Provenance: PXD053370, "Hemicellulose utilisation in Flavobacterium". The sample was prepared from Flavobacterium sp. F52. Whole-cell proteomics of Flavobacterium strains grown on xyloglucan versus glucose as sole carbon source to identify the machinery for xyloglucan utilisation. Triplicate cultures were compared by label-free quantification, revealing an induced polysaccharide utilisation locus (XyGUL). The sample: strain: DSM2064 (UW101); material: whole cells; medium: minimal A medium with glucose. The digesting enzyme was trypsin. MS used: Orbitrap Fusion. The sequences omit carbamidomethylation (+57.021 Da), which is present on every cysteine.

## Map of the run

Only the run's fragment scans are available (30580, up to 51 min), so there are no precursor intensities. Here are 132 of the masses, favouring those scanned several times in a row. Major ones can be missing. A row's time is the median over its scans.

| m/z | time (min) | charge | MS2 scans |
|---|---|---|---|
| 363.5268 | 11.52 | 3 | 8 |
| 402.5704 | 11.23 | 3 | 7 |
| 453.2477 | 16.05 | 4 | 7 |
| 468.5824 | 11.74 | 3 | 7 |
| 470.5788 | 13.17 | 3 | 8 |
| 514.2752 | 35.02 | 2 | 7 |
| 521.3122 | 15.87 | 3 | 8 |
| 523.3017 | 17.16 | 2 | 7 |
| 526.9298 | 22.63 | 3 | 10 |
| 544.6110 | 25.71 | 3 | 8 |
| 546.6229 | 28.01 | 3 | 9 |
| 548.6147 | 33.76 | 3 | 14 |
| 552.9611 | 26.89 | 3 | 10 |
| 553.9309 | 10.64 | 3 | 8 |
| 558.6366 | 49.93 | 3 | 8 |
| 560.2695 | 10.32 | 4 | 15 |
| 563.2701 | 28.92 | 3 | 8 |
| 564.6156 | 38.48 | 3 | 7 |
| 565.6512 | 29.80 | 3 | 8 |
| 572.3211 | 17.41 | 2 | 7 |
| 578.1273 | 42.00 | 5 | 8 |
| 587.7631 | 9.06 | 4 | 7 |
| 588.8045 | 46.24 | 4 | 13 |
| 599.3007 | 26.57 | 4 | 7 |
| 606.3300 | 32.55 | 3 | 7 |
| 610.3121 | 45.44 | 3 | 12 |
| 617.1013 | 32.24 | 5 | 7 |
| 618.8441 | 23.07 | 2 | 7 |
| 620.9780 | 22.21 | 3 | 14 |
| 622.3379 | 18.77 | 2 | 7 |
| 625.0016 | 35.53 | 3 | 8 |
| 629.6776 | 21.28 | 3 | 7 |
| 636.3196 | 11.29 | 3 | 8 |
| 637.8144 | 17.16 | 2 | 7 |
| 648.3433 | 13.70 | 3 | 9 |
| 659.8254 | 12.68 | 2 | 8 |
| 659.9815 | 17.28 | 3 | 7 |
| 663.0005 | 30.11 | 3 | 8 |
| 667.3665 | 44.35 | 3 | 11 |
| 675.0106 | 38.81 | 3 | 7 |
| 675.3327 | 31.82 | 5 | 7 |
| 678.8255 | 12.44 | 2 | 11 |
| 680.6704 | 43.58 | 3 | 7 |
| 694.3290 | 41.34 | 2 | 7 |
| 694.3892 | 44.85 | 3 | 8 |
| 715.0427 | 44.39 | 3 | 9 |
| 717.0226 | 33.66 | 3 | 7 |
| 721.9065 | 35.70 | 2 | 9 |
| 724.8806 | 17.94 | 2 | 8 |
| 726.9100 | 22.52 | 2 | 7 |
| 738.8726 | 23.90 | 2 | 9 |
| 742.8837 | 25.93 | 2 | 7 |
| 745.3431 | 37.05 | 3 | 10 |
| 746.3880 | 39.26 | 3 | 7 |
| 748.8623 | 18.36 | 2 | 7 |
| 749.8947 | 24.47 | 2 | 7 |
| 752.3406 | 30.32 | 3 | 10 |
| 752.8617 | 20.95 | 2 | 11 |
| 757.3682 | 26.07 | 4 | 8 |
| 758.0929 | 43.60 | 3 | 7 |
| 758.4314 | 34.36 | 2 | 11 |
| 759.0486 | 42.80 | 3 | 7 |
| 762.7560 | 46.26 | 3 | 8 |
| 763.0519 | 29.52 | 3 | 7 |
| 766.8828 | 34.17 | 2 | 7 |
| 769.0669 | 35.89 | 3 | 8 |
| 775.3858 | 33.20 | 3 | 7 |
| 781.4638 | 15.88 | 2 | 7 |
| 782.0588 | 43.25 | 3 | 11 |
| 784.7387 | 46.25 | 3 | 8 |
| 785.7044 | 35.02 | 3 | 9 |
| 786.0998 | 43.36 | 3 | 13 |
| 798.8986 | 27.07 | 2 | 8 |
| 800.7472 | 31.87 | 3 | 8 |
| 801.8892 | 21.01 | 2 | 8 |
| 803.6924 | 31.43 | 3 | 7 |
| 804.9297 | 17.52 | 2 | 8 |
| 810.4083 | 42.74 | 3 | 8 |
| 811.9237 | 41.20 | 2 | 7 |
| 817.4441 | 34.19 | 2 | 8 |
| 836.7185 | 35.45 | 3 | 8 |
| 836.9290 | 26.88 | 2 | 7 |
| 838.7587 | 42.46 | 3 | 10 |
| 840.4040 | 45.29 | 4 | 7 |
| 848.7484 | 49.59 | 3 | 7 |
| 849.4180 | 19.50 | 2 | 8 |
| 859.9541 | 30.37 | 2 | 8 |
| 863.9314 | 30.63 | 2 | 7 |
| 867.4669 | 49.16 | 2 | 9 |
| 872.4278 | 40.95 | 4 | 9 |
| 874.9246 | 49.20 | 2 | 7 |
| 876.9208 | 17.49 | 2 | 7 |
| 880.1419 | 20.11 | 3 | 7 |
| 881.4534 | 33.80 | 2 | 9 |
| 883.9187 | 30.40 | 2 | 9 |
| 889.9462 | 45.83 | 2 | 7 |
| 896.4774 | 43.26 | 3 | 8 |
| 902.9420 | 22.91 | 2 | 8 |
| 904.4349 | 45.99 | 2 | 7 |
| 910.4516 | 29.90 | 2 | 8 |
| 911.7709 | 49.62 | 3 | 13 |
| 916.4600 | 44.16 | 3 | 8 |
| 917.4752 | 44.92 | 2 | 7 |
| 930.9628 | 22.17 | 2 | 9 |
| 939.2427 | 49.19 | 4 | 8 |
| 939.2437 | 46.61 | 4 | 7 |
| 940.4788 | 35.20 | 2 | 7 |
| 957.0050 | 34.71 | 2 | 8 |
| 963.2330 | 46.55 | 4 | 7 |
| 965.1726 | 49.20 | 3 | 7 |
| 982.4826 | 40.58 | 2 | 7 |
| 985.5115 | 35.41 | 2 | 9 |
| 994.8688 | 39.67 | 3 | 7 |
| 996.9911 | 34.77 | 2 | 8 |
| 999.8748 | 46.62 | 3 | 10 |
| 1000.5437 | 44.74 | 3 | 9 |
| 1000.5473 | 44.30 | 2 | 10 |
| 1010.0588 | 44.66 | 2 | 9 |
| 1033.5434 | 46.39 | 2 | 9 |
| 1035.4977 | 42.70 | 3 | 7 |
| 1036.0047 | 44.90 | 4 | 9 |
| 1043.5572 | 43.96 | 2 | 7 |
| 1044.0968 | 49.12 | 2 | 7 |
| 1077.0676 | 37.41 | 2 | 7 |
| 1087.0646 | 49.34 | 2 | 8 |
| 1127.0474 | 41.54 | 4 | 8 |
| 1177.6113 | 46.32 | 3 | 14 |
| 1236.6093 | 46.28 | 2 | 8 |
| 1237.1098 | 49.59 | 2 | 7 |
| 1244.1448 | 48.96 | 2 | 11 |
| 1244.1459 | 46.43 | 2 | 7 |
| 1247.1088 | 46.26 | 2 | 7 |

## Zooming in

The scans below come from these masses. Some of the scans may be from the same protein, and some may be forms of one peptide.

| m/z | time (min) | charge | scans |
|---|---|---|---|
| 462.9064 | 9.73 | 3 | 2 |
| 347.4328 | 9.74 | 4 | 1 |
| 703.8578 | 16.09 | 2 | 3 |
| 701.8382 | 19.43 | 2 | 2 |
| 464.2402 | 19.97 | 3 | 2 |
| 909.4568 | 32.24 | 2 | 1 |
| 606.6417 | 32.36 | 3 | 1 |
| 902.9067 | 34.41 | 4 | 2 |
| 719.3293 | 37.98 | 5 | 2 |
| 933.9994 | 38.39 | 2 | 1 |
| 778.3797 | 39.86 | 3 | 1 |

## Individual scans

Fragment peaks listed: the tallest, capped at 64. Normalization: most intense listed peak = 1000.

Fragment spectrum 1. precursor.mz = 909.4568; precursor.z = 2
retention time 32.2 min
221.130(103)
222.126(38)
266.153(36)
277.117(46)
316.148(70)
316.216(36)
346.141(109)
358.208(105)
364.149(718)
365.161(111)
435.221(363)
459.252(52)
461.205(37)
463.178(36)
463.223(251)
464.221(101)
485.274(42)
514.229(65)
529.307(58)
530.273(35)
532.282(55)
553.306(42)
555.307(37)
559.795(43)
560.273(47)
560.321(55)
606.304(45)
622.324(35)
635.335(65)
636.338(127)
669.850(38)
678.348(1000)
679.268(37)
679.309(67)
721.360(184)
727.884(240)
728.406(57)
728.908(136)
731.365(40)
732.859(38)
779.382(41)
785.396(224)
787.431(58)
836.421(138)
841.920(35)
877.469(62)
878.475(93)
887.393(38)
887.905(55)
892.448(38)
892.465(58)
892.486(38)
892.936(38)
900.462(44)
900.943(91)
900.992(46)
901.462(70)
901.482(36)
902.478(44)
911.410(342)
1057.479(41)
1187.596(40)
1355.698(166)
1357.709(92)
Top candidate: FTDVPAFYNKPDYIK
Posterior probability: 99%
Assignments:
221.130(103) <a(2)>
222.126(38) <?>
266.153(36) <?>
277.117(46) <?>
316.148(70) <internal-TDV>
316.216(36) <?>
346.141(109) <b(3)-H2O>
358.208(105) <?>
364.149(718) <b(3)>
365.161(111) <?>
435.221(363) <a(4)>
459.252(52) <?>
461.205(37) <?>
463.178(36) <?>
463.223(251) <b(4)>
464.221(101) <?>
485.274(42) <?>
514.229(65) <?>
529.307(58) <?>
530.273(35) <?>
532.282(55) <?>
553.306(42) <?>
555.307(37) <?>
559.795(43) <?>
560.273(47) <b(5)>
560.321(55) <?>
606.304(45) <?>
622.324(35) <?>
635.335(65) <y(5)>
636.338(127) <?>
669.850(38) <y(11)-NH3^2>
678.348(1000) <y(11)^2>
679.268(37) <?>
679.309(67) <?>
721.360(184) <internal-PAFYNK>
727.884(240) <y(12)^2>
728.406(57) <?>
728.908(136) <?>
731.365(40) <?>
732.859(38) <?>
779.382(41) <?>
785.396(224) <y(13)^2>
787.431(58) <?>
836.421(138) <b(14)^2>
841.920(35) <?>
877.469(62) <y(7)>
878.475(93) <?>
887.393(38) <?>
887.905(55) <?>
892.448(38) <?>
892.465(58) <?>
892.486(38) <?>
892.936(38) <?>
900.462(44) <prec-H2O^2>
900.943(91) <prec-NH3^2>
900.992(46) <?>
901.462(70) <?>
901.482(36) <?>
902.478(44) <?>
911.410(342) <?>
1057.479(41) <?>
1187.596(40) <y(9)>
1355.698(166) <y(11)>
1357.709(92) <?>

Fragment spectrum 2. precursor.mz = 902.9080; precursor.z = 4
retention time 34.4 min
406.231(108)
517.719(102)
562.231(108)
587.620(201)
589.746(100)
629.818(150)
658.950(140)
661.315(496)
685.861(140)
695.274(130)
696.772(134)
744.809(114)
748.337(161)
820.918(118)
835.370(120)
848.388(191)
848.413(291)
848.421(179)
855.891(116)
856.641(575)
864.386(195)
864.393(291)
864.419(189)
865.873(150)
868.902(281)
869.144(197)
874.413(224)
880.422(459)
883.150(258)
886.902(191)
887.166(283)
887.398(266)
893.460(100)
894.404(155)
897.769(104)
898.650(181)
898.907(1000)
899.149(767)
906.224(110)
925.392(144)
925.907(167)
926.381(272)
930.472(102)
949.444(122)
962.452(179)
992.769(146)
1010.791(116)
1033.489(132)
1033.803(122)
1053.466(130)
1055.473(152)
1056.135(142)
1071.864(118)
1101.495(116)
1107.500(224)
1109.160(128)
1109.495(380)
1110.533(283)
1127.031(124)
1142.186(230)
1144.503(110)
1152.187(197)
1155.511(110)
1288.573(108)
Top candidate: WPYDYSNPNHDVDFVPQNVPM[+15.9949]KEGEEVLHH
Posterior probability: 90%
Assignments:
406.231(108) <?>
517.719(102) <?>
562.231(108) <b(4)>
587.620(201) <?>
589.746(100) <?>
629.818(150) <?>
658.950(140) <?>
661.315(496) <y(11)^2>
685.861(140) <?>
695.274(130) <b(11)^2>
696.772(134) <?>
744.809(114) <b(12)^2>
748.337(161) <?>
820.918(118) <?>
835.370(120) <?>
848.388(191) <?>
848.413(291) <?>
848.421(179) <y(15)-CH4SO^2>
855.891(116) <?>
856.641(575) <?>
864.386(195) <?>
864.393(291) <?>
864.419(189) <?>
865.873(150) <?>
868.902(281) <?>
869.144(197) <?>
874.413(224) <?>
880.422(459) <y(15)^2>
883.150(258) <?>
886.902(191) <prec-CH4SO^4>
887.166(283) <?>
887.398(266) <b(22)^3>
893.460(100) <?>
894.404(155) <?>
897.769(104) <?>
898.650(181) <prec-NH3^4>
898.907(1000) <?>
899.149(767) <?>
906.224(110) <?>
925.392(144) <b(15)^2>
925.907(167) <?>
926.381(272) <b(7)>
930.472(102) <?>
949.444(122) <y(8)>
962.452(179) <?>
992.769(146) <?>
1010.791(116) <?>
1033.489(132) <?>
1033.803(122) <?>
1053.466(130) <?>
1055.473(152) <?>
1056.135(142) <?>
1071.864(118) <?>
1101.495(116) <?>
1107.500(224) <?>
1109.160(128) <y(28)^3>
1109.495(380) <y(28)^3 13C>
1110.533(283) <y(19)^2>
1127.031(124) <?>
1142.186(230) <?>
1144.503(110) <b(19)^2>
1152.187(197) <?>
1155.511(110) <?>
1288.573(108) <?>

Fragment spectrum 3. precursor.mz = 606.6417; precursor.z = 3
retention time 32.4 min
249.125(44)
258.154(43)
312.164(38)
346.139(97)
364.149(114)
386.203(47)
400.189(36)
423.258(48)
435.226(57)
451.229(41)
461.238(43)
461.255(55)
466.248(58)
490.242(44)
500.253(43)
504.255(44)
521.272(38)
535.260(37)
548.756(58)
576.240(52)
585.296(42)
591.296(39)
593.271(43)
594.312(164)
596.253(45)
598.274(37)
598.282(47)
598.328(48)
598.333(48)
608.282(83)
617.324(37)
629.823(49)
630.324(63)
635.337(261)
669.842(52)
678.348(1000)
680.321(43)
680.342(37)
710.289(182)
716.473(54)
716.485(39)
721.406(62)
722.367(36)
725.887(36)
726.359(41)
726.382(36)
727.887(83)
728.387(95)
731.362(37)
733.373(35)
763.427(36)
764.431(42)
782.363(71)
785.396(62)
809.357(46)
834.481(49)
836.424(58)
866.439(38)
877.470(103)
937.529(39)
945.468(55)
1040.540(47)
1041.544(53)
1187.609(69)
The same neutral mass as scan 1, in a different charge state and at about the same time. Recurring here: that scan's b(3), y(5), y(7), y(9), y(11)^2, y(12)^2 and y(13)^2.
Top candidate: FTDVPAFYNKPDYIK
Posterior probability: 99%
Assignments:
249.125(44) <b(2)>
258.154(43) <?>
312.164(38) <?>
346.139(97) <b(3)-H2O>
364.149(114) <b(3)>
386.203(47) <?>
400.189(36) <?>
423.258(48) <y(3)>
435.226(57) <?>
451.229(41) <?>
461.238(43) <?>
461.255(55) <?>
466.248(58) <?>
490.242(44) <?>
500.253(43) <?>
504.255(44) <?>
521.272(38) <?>
535.260(37) <?>
548.756(58) <?>
576.240(52) <?>
585.296(42) <y(9)-H2O^2>
591.296(39) <?>
593.271(43) <internal-PAFYN>
594.312(164) <y(9)^2>
596.253(45) <?>
598.274(37) <?>
598.282(47) <?>
598.328(48) <?>
598.333(48) <?>
608.282(83) <?>
617.324(37) <y(5)-H2O>
629.823(49) <y(10)^2>
630.324(63) <y(10)^2 13C>
635.337(261) <y(5)>
669.842(52) <y(11)-NH3^2>
678.348(1000) <y(11)^2>
680.321(43) <?>
680.342(37) <?>
710.289(182) <?>
716.473(54) <?>
716.485(39) <?>
721.406(62) <?>
722.367(36) <?>
725.887(36) <?>
726.359(41) <?>
726.382(36) <?>
727.887(83) <y(12)^2>
728.387(95) <y(12)^2 13C>
731.362(37) <?>
733.373(35) <?>
763.427(36) <y(6)>
764.431(42) <?>
782.363(71) <?>
785.396(62) <y(13)^2>
809.357(46) <?>
834.481(49) <?>
836.424(58) <?>
866.439(38) <?>
877.470(103) <y(7)>
937.529(39) <?>
945.468(55) <?>
1040.540(47) <y(8)>
1041.544(53) <y(8) 13C>
1187.609(69) <y(9)>

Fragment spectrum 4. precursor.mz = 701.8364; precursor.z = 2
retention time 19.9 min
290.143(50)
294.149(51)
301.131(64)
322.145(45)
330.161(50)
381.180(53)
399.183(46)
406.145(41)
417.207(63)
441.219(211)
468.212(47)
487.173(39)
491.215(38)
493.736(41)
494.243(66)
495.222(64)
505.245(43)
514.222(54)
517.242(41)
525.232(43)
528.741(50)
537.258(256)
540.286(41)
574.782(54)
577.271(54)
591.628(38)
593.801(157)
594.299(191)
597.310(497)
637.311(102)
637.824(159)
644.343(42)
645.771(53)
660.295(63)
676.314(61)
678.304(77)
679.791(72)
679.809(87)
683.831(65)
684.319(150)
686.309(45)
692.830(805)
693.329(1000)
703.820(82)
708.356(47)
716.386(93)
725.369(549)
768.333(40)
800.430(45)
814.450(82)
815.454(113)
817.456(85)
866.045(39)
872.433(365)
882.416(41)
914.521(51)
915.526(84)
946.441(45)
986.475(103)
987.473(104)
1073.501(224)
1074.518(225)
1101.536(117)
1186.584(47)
Top candidate: ESLSNFQGVEHR
Posterior probability: 99%
Assignments:
290.143(50) <?>
294.149(51) <?>
301.131(64) <?>
322.145(45) <?>
330.161(50) <b(3)>
381.180(53) <?>
399.183(46) <b(4)-H2O>
406.145(41) <?>
417.207(63) <?>
441.219(211) <y(3)>
468.212(47) <?>
487.173(39) <?>
491.215(38) <?>
493.736(41) <y(8)^2>
494.243(66) <?>
495.222(64) <?>
505.245(43) <?>
514.222(54) <b(5)-NH3>
517.242(41) <?>
525.232(43) <?>
528.741(50) <y(9)-NH3^2>
537.258(256) <y(9)^2>
540.286(41) <y(4)>
574.782(54) <?>
577.271(54) <?>
591.628(38) <?>
593.801(157) <y(10)^2>
594.299(191) <y(10)^2 13C>
597.310(497) <y(5)>
637.311(102) <y(11)^2>
637.824(159) <?>
644.343(42) <?>
645.771(53) <?>
660.295(63) <b(6)-H2O>
676.314(61) <?>
678.304(77) <b(6)>
679.791(72) <?>
679.809(87) <?>
683.831(65) <?>
684.319(150) <?>
686.309(45) <?>
692.830(805) <prec-H2O^2>
693.329(1000) <prec-NH3^2>
703.820(82) <?>
708.356(47) <y(6)-NH3>
716.386(93) <?>
725.369(549) <y(6)>
768.333(40) <?>
800.430(45) <?>
814.450(82) <?>
815.454(113) <?>
817.456(85) <?>
866.045(39) <?>
872.433(365) <y(7)>
882.416(41) <?>
914.521(51) <?>
915.526(84) <?>
946.441(45) <?>
986.475(103) <y(8)>
987.473(104) <y(8) 13C>
1073.501(224) <y(9)>
1074.518(225) <?>
1101.536(117) <?>
1186.584(47) <y(10)>

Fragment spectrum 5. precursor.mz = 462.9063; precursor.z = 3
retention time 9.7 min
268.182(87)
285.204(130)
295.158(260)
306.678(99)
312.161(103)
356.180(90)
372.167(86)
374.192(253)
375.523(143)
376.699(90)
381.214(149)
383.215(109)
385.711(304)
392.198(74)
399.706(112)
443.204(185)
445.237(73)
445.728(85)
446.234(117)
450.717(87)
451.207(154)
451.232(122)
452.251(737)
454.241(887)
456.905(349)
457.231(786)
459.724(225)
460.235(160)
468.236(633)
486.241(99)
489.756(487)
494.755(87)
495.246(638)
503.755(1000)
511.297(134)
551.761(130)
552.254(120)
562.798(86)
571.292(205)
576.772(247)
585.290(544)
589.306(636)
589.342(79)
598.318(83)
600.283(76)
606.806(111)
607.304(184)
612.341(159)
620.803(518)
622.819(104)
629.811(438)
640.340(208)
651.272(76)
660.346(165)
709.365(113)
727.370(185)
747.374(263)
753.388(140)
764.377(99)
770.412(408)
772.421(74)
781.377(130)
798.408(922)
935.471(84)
Top candidate: KRPEESAHAYAK
Posterior probability: 99%
Assignments:
268.182(87) <?>
285.204(130) <b(2)>
295.158(260) <y(5)^2>
306.678(99) <?>
312.161(103) <b(5)-NH3^2>
356.180(90) <?>
372.167(86) <internal-HAY>
374.192(253) <y(7)^2>
375.523(143) <?>
376.699(90) <?>
381.214(149) <y(3)>
383.215(109) <?>
385.711(304) <?>
392.198(74) <?>
399.706(112) <b(7)^2>
443.204(185) <internal-AHAY>
445.237(73) <?>
445.728(85) <?>
446.234(117) <?>
450.717(87) <?>
451.207(154) <?>
451.232(122) <?>
452.251(737) <y(4)>
454.241(887) <?>
456.905(349) <prec-H2O^3>
457.231(786) <prec-NH3^3>
459.724(225) <b(8)-NH3^2>
460.235(160) <?>
468.236(633) <b(8)^2>
486.241(99) <?>
489.756(487) <?>
494.755(87) <b(9)-H2O^2>
495.246(638) <b(9)-NH3^2>
503.755(1000) <b(9)^2>
511.297(134) <b(4)>
551.761(130) <y(10)^2>
552.254(120) <?>
562.798(86) <?>
571.292(205) <?>
576.772(247) <b(10)-NH3^2>
585.290(544) <b(10)^2>
589.306(636) <y(5)>
589.342(79) <?>
598.318(83) <?>
600.283(76) <?>
606.806(111) <?>
607.304(184) <?>
612.341(159) <a(5)>
620.803(518) <b(11)^2>
622.819(104) <?>
629.811(438) <y(11)^2>
640.340(208) <b(5)>
651.272(76) <internal-PEESAH>
660.346(165) <y(6)>
709.365(113) <b(6)-H2O>
727.370(185) <b(6)>
747.374(263) <y(7)>
753.388(140) <?>
764.377(99) <?>
770.412(408) <a(7)>
772.421(74) <?>
781.377(130) <b(7)-NH3>
798.408(922) <b(7)>
935.471(84) <b(8)>

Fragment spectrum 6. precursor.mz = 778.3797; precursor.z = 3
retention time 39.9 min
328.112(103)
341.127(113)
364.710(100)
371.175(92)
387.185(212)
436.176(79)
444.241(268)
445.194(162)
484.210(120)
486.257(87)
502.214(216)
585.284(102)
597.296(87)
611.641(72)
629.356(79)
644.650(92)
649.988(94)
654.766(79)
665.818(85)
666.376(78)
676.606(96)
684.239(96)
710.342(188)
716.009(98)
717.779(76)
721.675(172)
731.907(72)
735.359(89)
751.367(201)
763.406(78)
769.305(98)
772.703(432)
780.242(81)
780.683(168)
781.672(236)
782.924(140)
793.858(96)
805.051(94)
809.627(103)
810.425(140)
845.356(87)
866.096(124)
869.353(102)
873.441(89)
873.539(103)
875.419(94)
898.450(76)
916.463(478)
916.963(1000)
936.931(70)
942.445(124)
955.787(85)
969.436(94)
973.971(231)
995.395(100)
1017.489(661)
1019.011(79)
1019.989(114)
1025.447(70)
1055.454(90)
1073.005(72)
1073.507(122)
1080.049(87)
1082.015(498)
Top candidate: GLESDPN[+0.9840]GTTFILNWDKPAEK
Posterior probability: 85%
Assignments:
328.112(103) <internal-DPN[+0.9840]>
341.127(113) <?>
364.710(100) <?>
371.175(92) <?>
387.185(212) <b(4)>
436.176(79) <?>
444.241(268) <y(4)>
445.194(162) <?>
484.210(120) <b(5)-H2O>
486.257(87) <?>
502.214(216) <b(5)>
585.284(102) <?>
597.296(87) <?>
611.641(72) <?>
629.356(79) <?>
644.650(92) <?>
649.988(94) <?>
654.766(79) <?>
665.818(85) <?>
666.376(78) <?>
676.606(96) <?>
684.239(96) <?>
710.342(188) <?>
716.009(98) <?>
717.779(76) <?>
721.675(172) <y(19)^3>
731.907(72) <?>
735.359(89) <?>
751.367(201) <?>
763.406(78) <?>
769.305(98) <?>
772.703(432) <prec-NH3^3>
780.242(81) <?>
780.683(168) <?>
781.672(236) <?>
782.924(140) <?>
793.858(96) <?>
805.051(94) <?>
809.627(103) <?>
810.425(140) <y(14)^2>
845.356(87) <?>
866.096(124) <?>
869.353(102) <?>
873.441(89) <y(7)>
873.539(103) <?>
875.419(94) <?>
898.450(76) <?>
916.463(478) <y(16)^2>
916.963(1000) <y(16)^2 13C>
936.931(70) <b(17)-NH3^2>
942.445(124) <?>
955.787(85) <?>
969.436(94) <?>
973.971(231) <y(17)^2>
995.395(100) <?>
1017.489(661) <y(18)^2>
1019.011(79) <?>
1019.989(114) <?>
1025.447(70) <?>
1055.454(90) <?>
1073.005(72) <y(19)-H2O^2>
1073.507(122) <y(19)-NH3^2>
1080.049(87) <?>
1082.015(498) <y(19)^2>

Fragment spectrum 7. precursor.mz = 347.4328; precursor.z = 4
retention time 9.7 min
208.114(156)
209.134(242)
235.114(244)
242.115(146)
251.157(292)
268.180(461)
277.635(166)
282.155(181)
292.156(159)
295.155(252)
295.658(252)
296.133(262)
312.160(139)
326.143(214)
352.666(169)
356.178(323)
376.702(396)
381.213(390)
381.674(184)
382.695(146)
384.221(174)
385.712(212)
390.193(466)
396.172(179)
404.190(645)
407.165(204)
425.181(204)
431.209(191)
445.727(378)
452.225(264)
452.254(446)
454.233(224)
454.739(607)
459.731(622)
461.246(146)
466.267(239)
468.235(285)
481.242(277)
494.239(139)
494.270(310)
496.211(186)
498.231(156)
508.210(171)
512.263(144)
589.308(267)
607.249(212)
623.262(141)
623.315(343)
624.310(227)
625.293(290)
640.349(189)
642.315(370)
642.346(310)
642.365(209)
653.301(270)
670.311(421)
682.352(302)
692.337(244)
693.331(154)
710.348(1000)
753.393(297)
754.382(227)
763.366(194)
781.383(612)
The same neutral mass as scan 5, in a different charge state and at about the same time. Recurring here: scan 5's b(5), b(8)^2, y(3), y(4), y(5) and y(5)^2.
Top candidate: KRPEESAHAYAK
Posterior probability: 90%
Assignments:
208.114(156) <?>
209.134(242) <?>
235.114(244) <?>
242.115(146) <?>
251.157(292) <?>
268.180(461) <b(2)-NH3>
277.635(166) <?>
282.155(181) <?>
292.156(159) <?>
295.155(252) <y(5)^2>
295.658(252) <?>
296.133(262) <internal-SAH>
312.160(139) <b(5)-NH3^2>
326.143(214) <?>
352.666(169) <?>
356.178(323) <?>
376.702(396) <?>
381.213(390) <y(3)>
381.674(184) <?>
382.695(146) <?>
384.221(174) <?>
385.712(212) <?>
390.193(466) <?>
396.172(179) <?>
404.190(645) <?>
407.165(204) <?>
425.181(204) <?>
431.209(191) <?>
445.727(378) <?>
452.225(264) <?>
452.254(446) <y(4)>
454.233(224) <?>
454.739(607) <?>
459.731(622) <b(8)-NH3^2>
461.246(146) <?>
466.267(239) <?>
468.235(285) <b(8)^2>
481.242(277) <?>
494.239(139) <y(9)-H2O^2>
494.270(310) <b(4)-NH3>
496.211(186) <?>
498.231(156) <?>
508.210(171) <?>
512.263(144) <?>
589.308(267) <y(5)>
607.249(212) <?>
623.262(141) <?>
623.315(343) <b(5)-NH3>
624.310(227) <?>
625.293(290) <?>
640.349(189) <b(5)>
642.315(370) <?>
642.346(310) <?>
642.365(209) <?>
653.301(270) <?>
670.311(421) <?>
682.352(302) <?>
692.337(244) <?>
693.331(154) <?>
710.348(1000) <b(6)-NH3>
753.393(297) <?>
754.382(227) <?>
763.366(194) <?>
781.383(612) <b(7)-NH3>

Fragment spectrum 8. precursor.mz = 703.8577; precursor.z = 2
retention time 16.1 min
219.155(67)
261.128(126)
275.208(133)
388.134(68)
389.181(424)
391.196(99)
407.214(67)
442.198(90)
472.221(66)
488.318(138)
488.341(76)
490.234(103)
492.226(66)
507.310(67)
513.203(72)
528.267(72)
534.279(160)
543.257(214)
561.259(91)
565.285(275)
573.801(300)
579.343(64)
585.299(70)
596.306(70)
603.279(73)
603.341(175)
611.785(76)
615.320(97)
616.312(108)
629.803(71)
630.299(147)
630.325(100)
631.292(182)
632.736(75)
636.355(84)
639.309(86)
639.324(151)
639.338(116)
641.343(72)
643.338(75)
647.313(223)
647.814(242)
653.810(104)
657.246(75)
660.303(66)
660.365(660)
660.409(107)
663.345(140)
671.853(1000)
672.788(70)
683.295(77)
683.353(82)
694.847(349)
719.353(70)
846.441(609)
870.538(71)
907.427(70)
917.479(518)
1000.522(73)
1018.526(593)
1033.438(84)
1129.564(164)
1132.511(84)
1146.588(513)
Top candidate: LM[+15.9949]QTAWGDNVKK
Posterior probability: 99%
Assignments:
219.155(67) <?>
261.128(126) <b(2)>
275.208(133) <y(2)>
388.134(68) <?>
389.181(424) <b(3)>
391.196(99) <?>
407.214(67) <?>
442.198(90) <?>
472.221(66) <b(4)-H2O>
488.318(138) <y(4)>
488.341(76) <?>
490.234(103) <b(4)>
492.226(66) <?>
507.310(67) <?>
513.203(72) <?>
528.267(72) <?>
534.279(160) <?>
543.257(214) <b(5)-H2O>
561.259(91) <b(5)>
565.285(275) <y(10)-NH3^2>
573.801(300) <y(10)^2>
579.343(64) <?>
585.299(70) <?>
596.306(70) <?>
603.279(73) <?>
603.341(175) <y(5)>
611.785(76) <?>
615.320(97) <?>
616.312(108) <?>
629.803(71) <?>
630.299(147) <?>
630.325(100) <?>
631.292(182) <?>
632.736(75) <?>
636.355(84) <?>
639.309(86) <?>
639.324(151) <?>
639.338(116) <?>
641.343(72) <?>
643.338(75) <y(6)-NH3>
647.313(223) <y(11)^2>
647.814(242) <y(11)^2 13C>
653.810(104) <?>
657.246(75) <?>
660.303(66) <?>
660.365(660) <y(6)>
660.409(107) <?>
663.345(140) <?>
671.853(1000) <prec-CH4SO^2>
672.788(70) <?>
683.295(77) <?>
683.353(82) <b(6)-CH4SO>
694.847(349) <prec-H2O^2>
719.353(70) <?>
846.441(609) <y(7)>
870.538(71) <?>
907.427(70) <?>
917.479(518) <y(8)>
1000.522(73) <y(9)-H2O>
1018.526(593) <y(9)>
1033.438(84) <b(9)>
1129.564(164) <y(10)-NH3>
1132.511(84) <b(10)>
1146.588(513) <y(10)>

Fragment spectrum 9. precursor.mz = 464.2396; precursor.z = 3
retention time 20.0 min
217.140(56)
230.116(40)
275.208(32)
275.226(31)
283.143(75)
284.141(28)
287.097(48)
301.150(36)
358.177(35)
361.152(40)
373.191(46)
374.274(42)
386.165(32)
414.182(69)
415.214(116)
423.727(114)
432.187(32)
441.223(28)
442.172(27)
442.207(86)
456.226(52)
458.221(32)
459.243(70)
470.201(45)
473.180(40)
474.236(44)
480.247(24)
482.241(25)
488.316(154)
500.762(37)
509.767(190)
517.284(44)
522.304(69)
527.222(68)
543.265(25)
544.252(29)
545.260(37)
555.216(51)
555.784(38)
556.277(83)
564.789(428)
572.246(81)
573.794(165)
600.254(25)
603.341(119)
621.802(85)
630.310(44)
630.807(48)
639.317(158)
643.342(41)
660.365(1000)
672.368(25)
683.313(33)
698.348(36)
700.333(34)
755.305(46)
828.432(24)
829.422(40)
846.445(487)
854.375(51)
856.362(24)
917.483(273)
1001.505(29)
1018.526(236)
Compared with scan 8, the neutral mass is about 16.00 Da lighter. The peaks in common include scan 8's y(2), y(4), y(5), y(6), y(7), y(8), y(9) and y(10)^2. Moved by the same mass, divided by the ion's charge: that scan's b(4) to 474.236, y(11)^2 to 639.317.
Top candidate: LMQTAWGDNVKK
Posterior probability: 99%
Assignments:
217.140(56) <?>
230.116(40) <?>
275.208(32) <y(2)>
275.226(31) <?>
283.143(75) <?>
284.141(28) <?>
287.097(48) <internal-GDN>
301.150(36) <internal-QTA>
358.177(35) <?>
361.152(40) <internal-MQT>
373.191(46) <b(3)>
374.274(42) <y(3)>
386.165(32) <internal-GDNV>
414.182(69) <?>
415.214(116) <y(7)-NH3^2>
423.727(114) <y(7)^2>
432.187(32) <internal-MQTA>
441.223(28) <?>
442.172(27) <?>
442.207(86) <?>
456.226(52) <b(4)-H2O>
458.221(32) <?>
459.243(70) <y(8)^2>
470.201(45) <?>
473.180(40) <?>
474.236(44) <b(4)>
480.247(24) <?>
482.241(25) <?>
488.316(154) <y(4)>
500.762(37) <y(9)-H2O^2>
509.767(190) <y(9)^2>
517.284(44) <?>
522.304(69) <?>
527.222(68) <?>
543.265(25) <?>
544.252(29) <?>
545.260(37) <?>
555.216(51) <?>
555.784(38) <?>
556.277(83) <?>
564.789(428) <y(10)-H2O^2>
572.246(81) <?>
573.794(165) <y(10)^2>
600.254(25) <?>
603.341(119) <y(5)>
621.802(85) <?>
630.310(44) <y(11)-H2O^2>
630.807(48) <y(11)-NH3^2>
639.317(158) <y(11)^2>
643.342(41) <y(6)-NH3>
660.365(1000) <y(6)>
672.368(25) <?>
683.313(33) <?>
698.348(36) <?>
700.333(34) <?>
755.305(46) <?>
828.432(24) <y(7)-H2O>
829.422(40) <y(7)-NH3>
846.445(487) <y(7)>
854.375(51) <?>
856.362(24) <?>
917.483(273) <y(8)>
1001.505(29) <y(9)-NH3>
1018.526(236) <y(9)>

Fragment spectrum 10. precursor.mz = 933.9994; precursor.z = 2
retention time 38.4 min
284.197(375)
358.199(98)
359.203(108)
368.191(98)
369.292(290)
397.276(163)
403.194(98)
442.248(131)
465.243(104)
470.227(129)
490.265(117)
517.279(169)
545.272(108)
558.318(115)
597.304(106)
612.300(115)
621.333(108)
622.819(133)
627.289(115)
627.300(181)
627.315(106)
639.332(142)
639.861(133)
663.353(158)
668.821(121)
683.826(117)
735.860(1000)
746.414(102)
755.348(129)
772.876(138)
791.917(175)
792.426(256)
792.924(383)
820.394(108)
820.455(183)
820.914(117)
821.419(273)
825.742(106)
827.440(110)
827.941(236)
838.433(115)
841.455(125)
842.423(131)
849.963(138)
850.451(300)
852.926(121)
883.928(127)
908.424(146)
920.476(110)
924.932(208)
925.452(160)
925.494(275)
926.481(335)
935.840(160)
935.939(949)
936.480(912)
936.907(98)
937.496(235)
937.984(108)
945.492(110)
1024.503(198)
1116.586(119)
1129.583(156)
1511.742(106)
Top candidate: LLGLPEDKYSLTFQSR
Posterior probability: 90%
Assignments:
284.197(375) <b(3)>
358.199(98) <?>
359.203(108) <?>
368.191(98) <?>
369.292(290) <?>
397.276(163) <b(4)>
403.194(98) <?>
442.248(131) <?>
465.243(104) <?>
470.227(129) <?>
490.265(117) <internal-LTFQ>
517.279(169) <?>
545.272(108) <?>
558.318(115) <?>
597.304(106) <?>
612.300(115) <?>
621.333(108) <?>
622.819(133) <y(10)^2>
627.289(115) <?>
627.300(181) <?>
627.315(106) <?>
639.332(142) <?>
639.861(133) <?>
663.353(158) <?>
668.821(121) <?>
683.826(117) <?>
735.860(1000) <y(12)^2>
746.414(102) <?>
755.348(129) <?>
772.876(138) <?>
791.917(175) <?>
792.426(256) <?>
792.924(383) <?>
820.394(108) <?>
820.455(183) <?>
820.914(117) <y(14)^2>
821.419(273) <y(7)-NH3>
825.742(106) <?>
827.440(110) <?>
827.941(236) <?>
838.433(115) <y(7)>
841.455(125) <?>
842.423(131) <?>
849.963(138) <?>
850.451(300) <?>
852.926(121) <?>
883.928(127) <?>
908.424(146) <?>
920.476(110) <?>
924.932(208) <?>
925.452(160) <?>
925.494(275) <prec-NH3^2>
926.481(335) <?>
935.840(160) <?>
935.939(949) <?>
936.480(912) <?>
936.907(98) <?>
937.496(235) <?>
937.984(108) <?>
945.492(110) <?>
1024.503(198) <?>
1116.586(119) <b(10)>
1129.583(156) <y(9)>
1511.742(106) <?>

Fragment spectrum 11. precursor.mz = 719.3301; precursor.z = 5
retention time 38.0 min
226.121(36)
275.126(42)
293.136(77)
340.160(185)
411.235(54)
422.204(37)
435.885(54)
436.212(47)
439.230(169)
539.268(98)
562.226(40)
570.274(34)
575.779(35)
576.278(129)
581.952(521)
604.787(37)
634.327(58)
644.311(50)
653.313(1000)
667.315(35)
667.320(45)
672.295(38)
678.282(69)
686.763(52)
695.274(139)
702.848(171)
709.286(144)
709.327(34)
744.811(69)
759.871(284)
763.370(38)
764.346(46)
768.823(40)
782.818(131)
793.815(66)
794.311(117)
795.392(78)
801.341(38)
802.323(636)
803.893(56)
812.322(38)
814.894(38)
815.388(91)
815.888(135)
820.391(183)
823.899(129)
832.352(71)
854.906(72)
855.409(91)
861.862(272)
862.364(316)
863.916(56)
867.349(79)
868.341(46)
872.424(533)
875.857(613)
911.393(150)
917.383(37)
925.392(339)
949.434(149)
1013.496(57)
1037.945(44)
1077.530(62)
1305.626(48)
Compared with scan 2, this peptide measures about 15.99 Da lighter. Recurring here: that scan's b(4), b(11)^2, b(12)^2, b(15)^2 and y(8). Shifted by that mass, divided by the ion's charge: scan 2's y(11)^2 to 653.313, y(15)^2 to 872.424.
Top candidate: WPYDYSNPNHDVDFVPQNVPMKEGEEVLHH
Posterior probability: 99%
Assignments:
226.121(36) <?>
275.126(42) <y(2)-H2O>
293.136(77) <y(2)>
340.160(185) <internal-PQN>
411.235(54) <?>
422.204(37) <?>
435.885(54) <?>
436.212(47) <?>
439.230(169) <internal-VPQN>
539.268(98) <y(9)^2>
562.226(40) <b(4)>
570.274(34) <?>
575.779(35) <?>
576.278(129) <?>
581.952(521) <y(15)^3>
604.787(37) <y(10)^2>
634.327(58) <y(5)>
644.311(50) <y(11)-H2O^2>
653.313(1000) <y(11)^2>
667.315(35) <?>
667.320(45) <internal-PQNVPM>
672.295(38) <?>
678.282(69) <internal-PNHDVD>
686.763(52) <b(11)-NH3^2>
695.274(139) <b(11)^2>
702.848(171) <y(12)^2>
709.286(144) <?>
709.327(34) <?>
744.811(69) <b(12)^2>
759.871(284) <y(13)^2>
763.370(38) <y(6)>
764.346(46) <?>
768.823(40) <?>
782.818(131) <?>
793.815(66) <b(13)-NH3^2>
794.311(117) <b(6)-H2O>
795.392(78) <?>
801.341(38) <?>
802.323(636) <b(13)^2>
803.893(56) <?>
812.322(38) <b(6)>
814.894(38) <y(14)-H2O^2>
815.388(91) <y(14)-NH3^2>
815.888(135) <y(14)-NH3^2 13C>
820.391(183) <y(7)>
823.899(129) <y(14)^2>
832.352(71) <?>
854.906(72) <?>
855.409(91) <?>
861.862(272) <?>
862.364(316) <?>
863.916(56) <y(15)-NH3^2>
867.349(79) <b(14)-NH3^2>
868.341(46) <?>
872.424(533) <y(15)^2>
875.857(613) <b(14)^2>
911.393(150) <?>
917.383(37) <?>
925.392(339) <b(15)^2>
949.434(149) <y(8)>
1013.496(57) <?>
1037.945(44) <b(17)^2>
1077.530(62) <y(9)>
1305.626(48) <y(11)>

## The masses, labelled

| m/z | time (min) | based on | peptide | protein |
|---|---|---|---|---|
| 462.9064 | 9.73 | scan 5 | KRPEESAHAYAK | - |
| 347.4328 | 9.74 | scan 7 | KRPEESAHAYAK | - |
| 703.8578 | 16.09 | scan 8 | LM[+15.9949]QTAWGDNVKK | - |
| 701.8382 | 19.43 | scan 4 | ESLSNFQGVEHR | murD |
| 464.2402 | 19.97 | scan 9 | LMQTAWGDNVKK | - |
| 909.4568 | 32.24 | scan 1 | FTDVPAFYNKPDYIK | hemH |
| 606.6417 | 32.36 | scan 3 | FTDVPAFYNKPDYIK | hemH |
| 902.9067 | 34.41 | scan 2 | WPYDYSNPNHDVDFVPQNVPM[+15.9949]KEGEEVLHH | coxN |
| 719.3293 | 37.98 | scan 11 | WPYDYSNPNHDVDFVPQNVPMKEGEEVLHH | coxN |
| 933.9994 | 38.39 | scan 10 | LLGLPEDKYSLTFQSR | hemH |
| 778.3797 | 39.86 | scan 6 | GLESDPN[+0.9840]GTTFILNWDKPAEK | - |

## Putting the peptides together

- Scans 1, 3 and 10: 2 peptides of Ferrochelatase (hemH, A0A444VWP2, Flavobacterium anhuiense). These scans cover residues 151-165 and 237-252 of its 337 residues.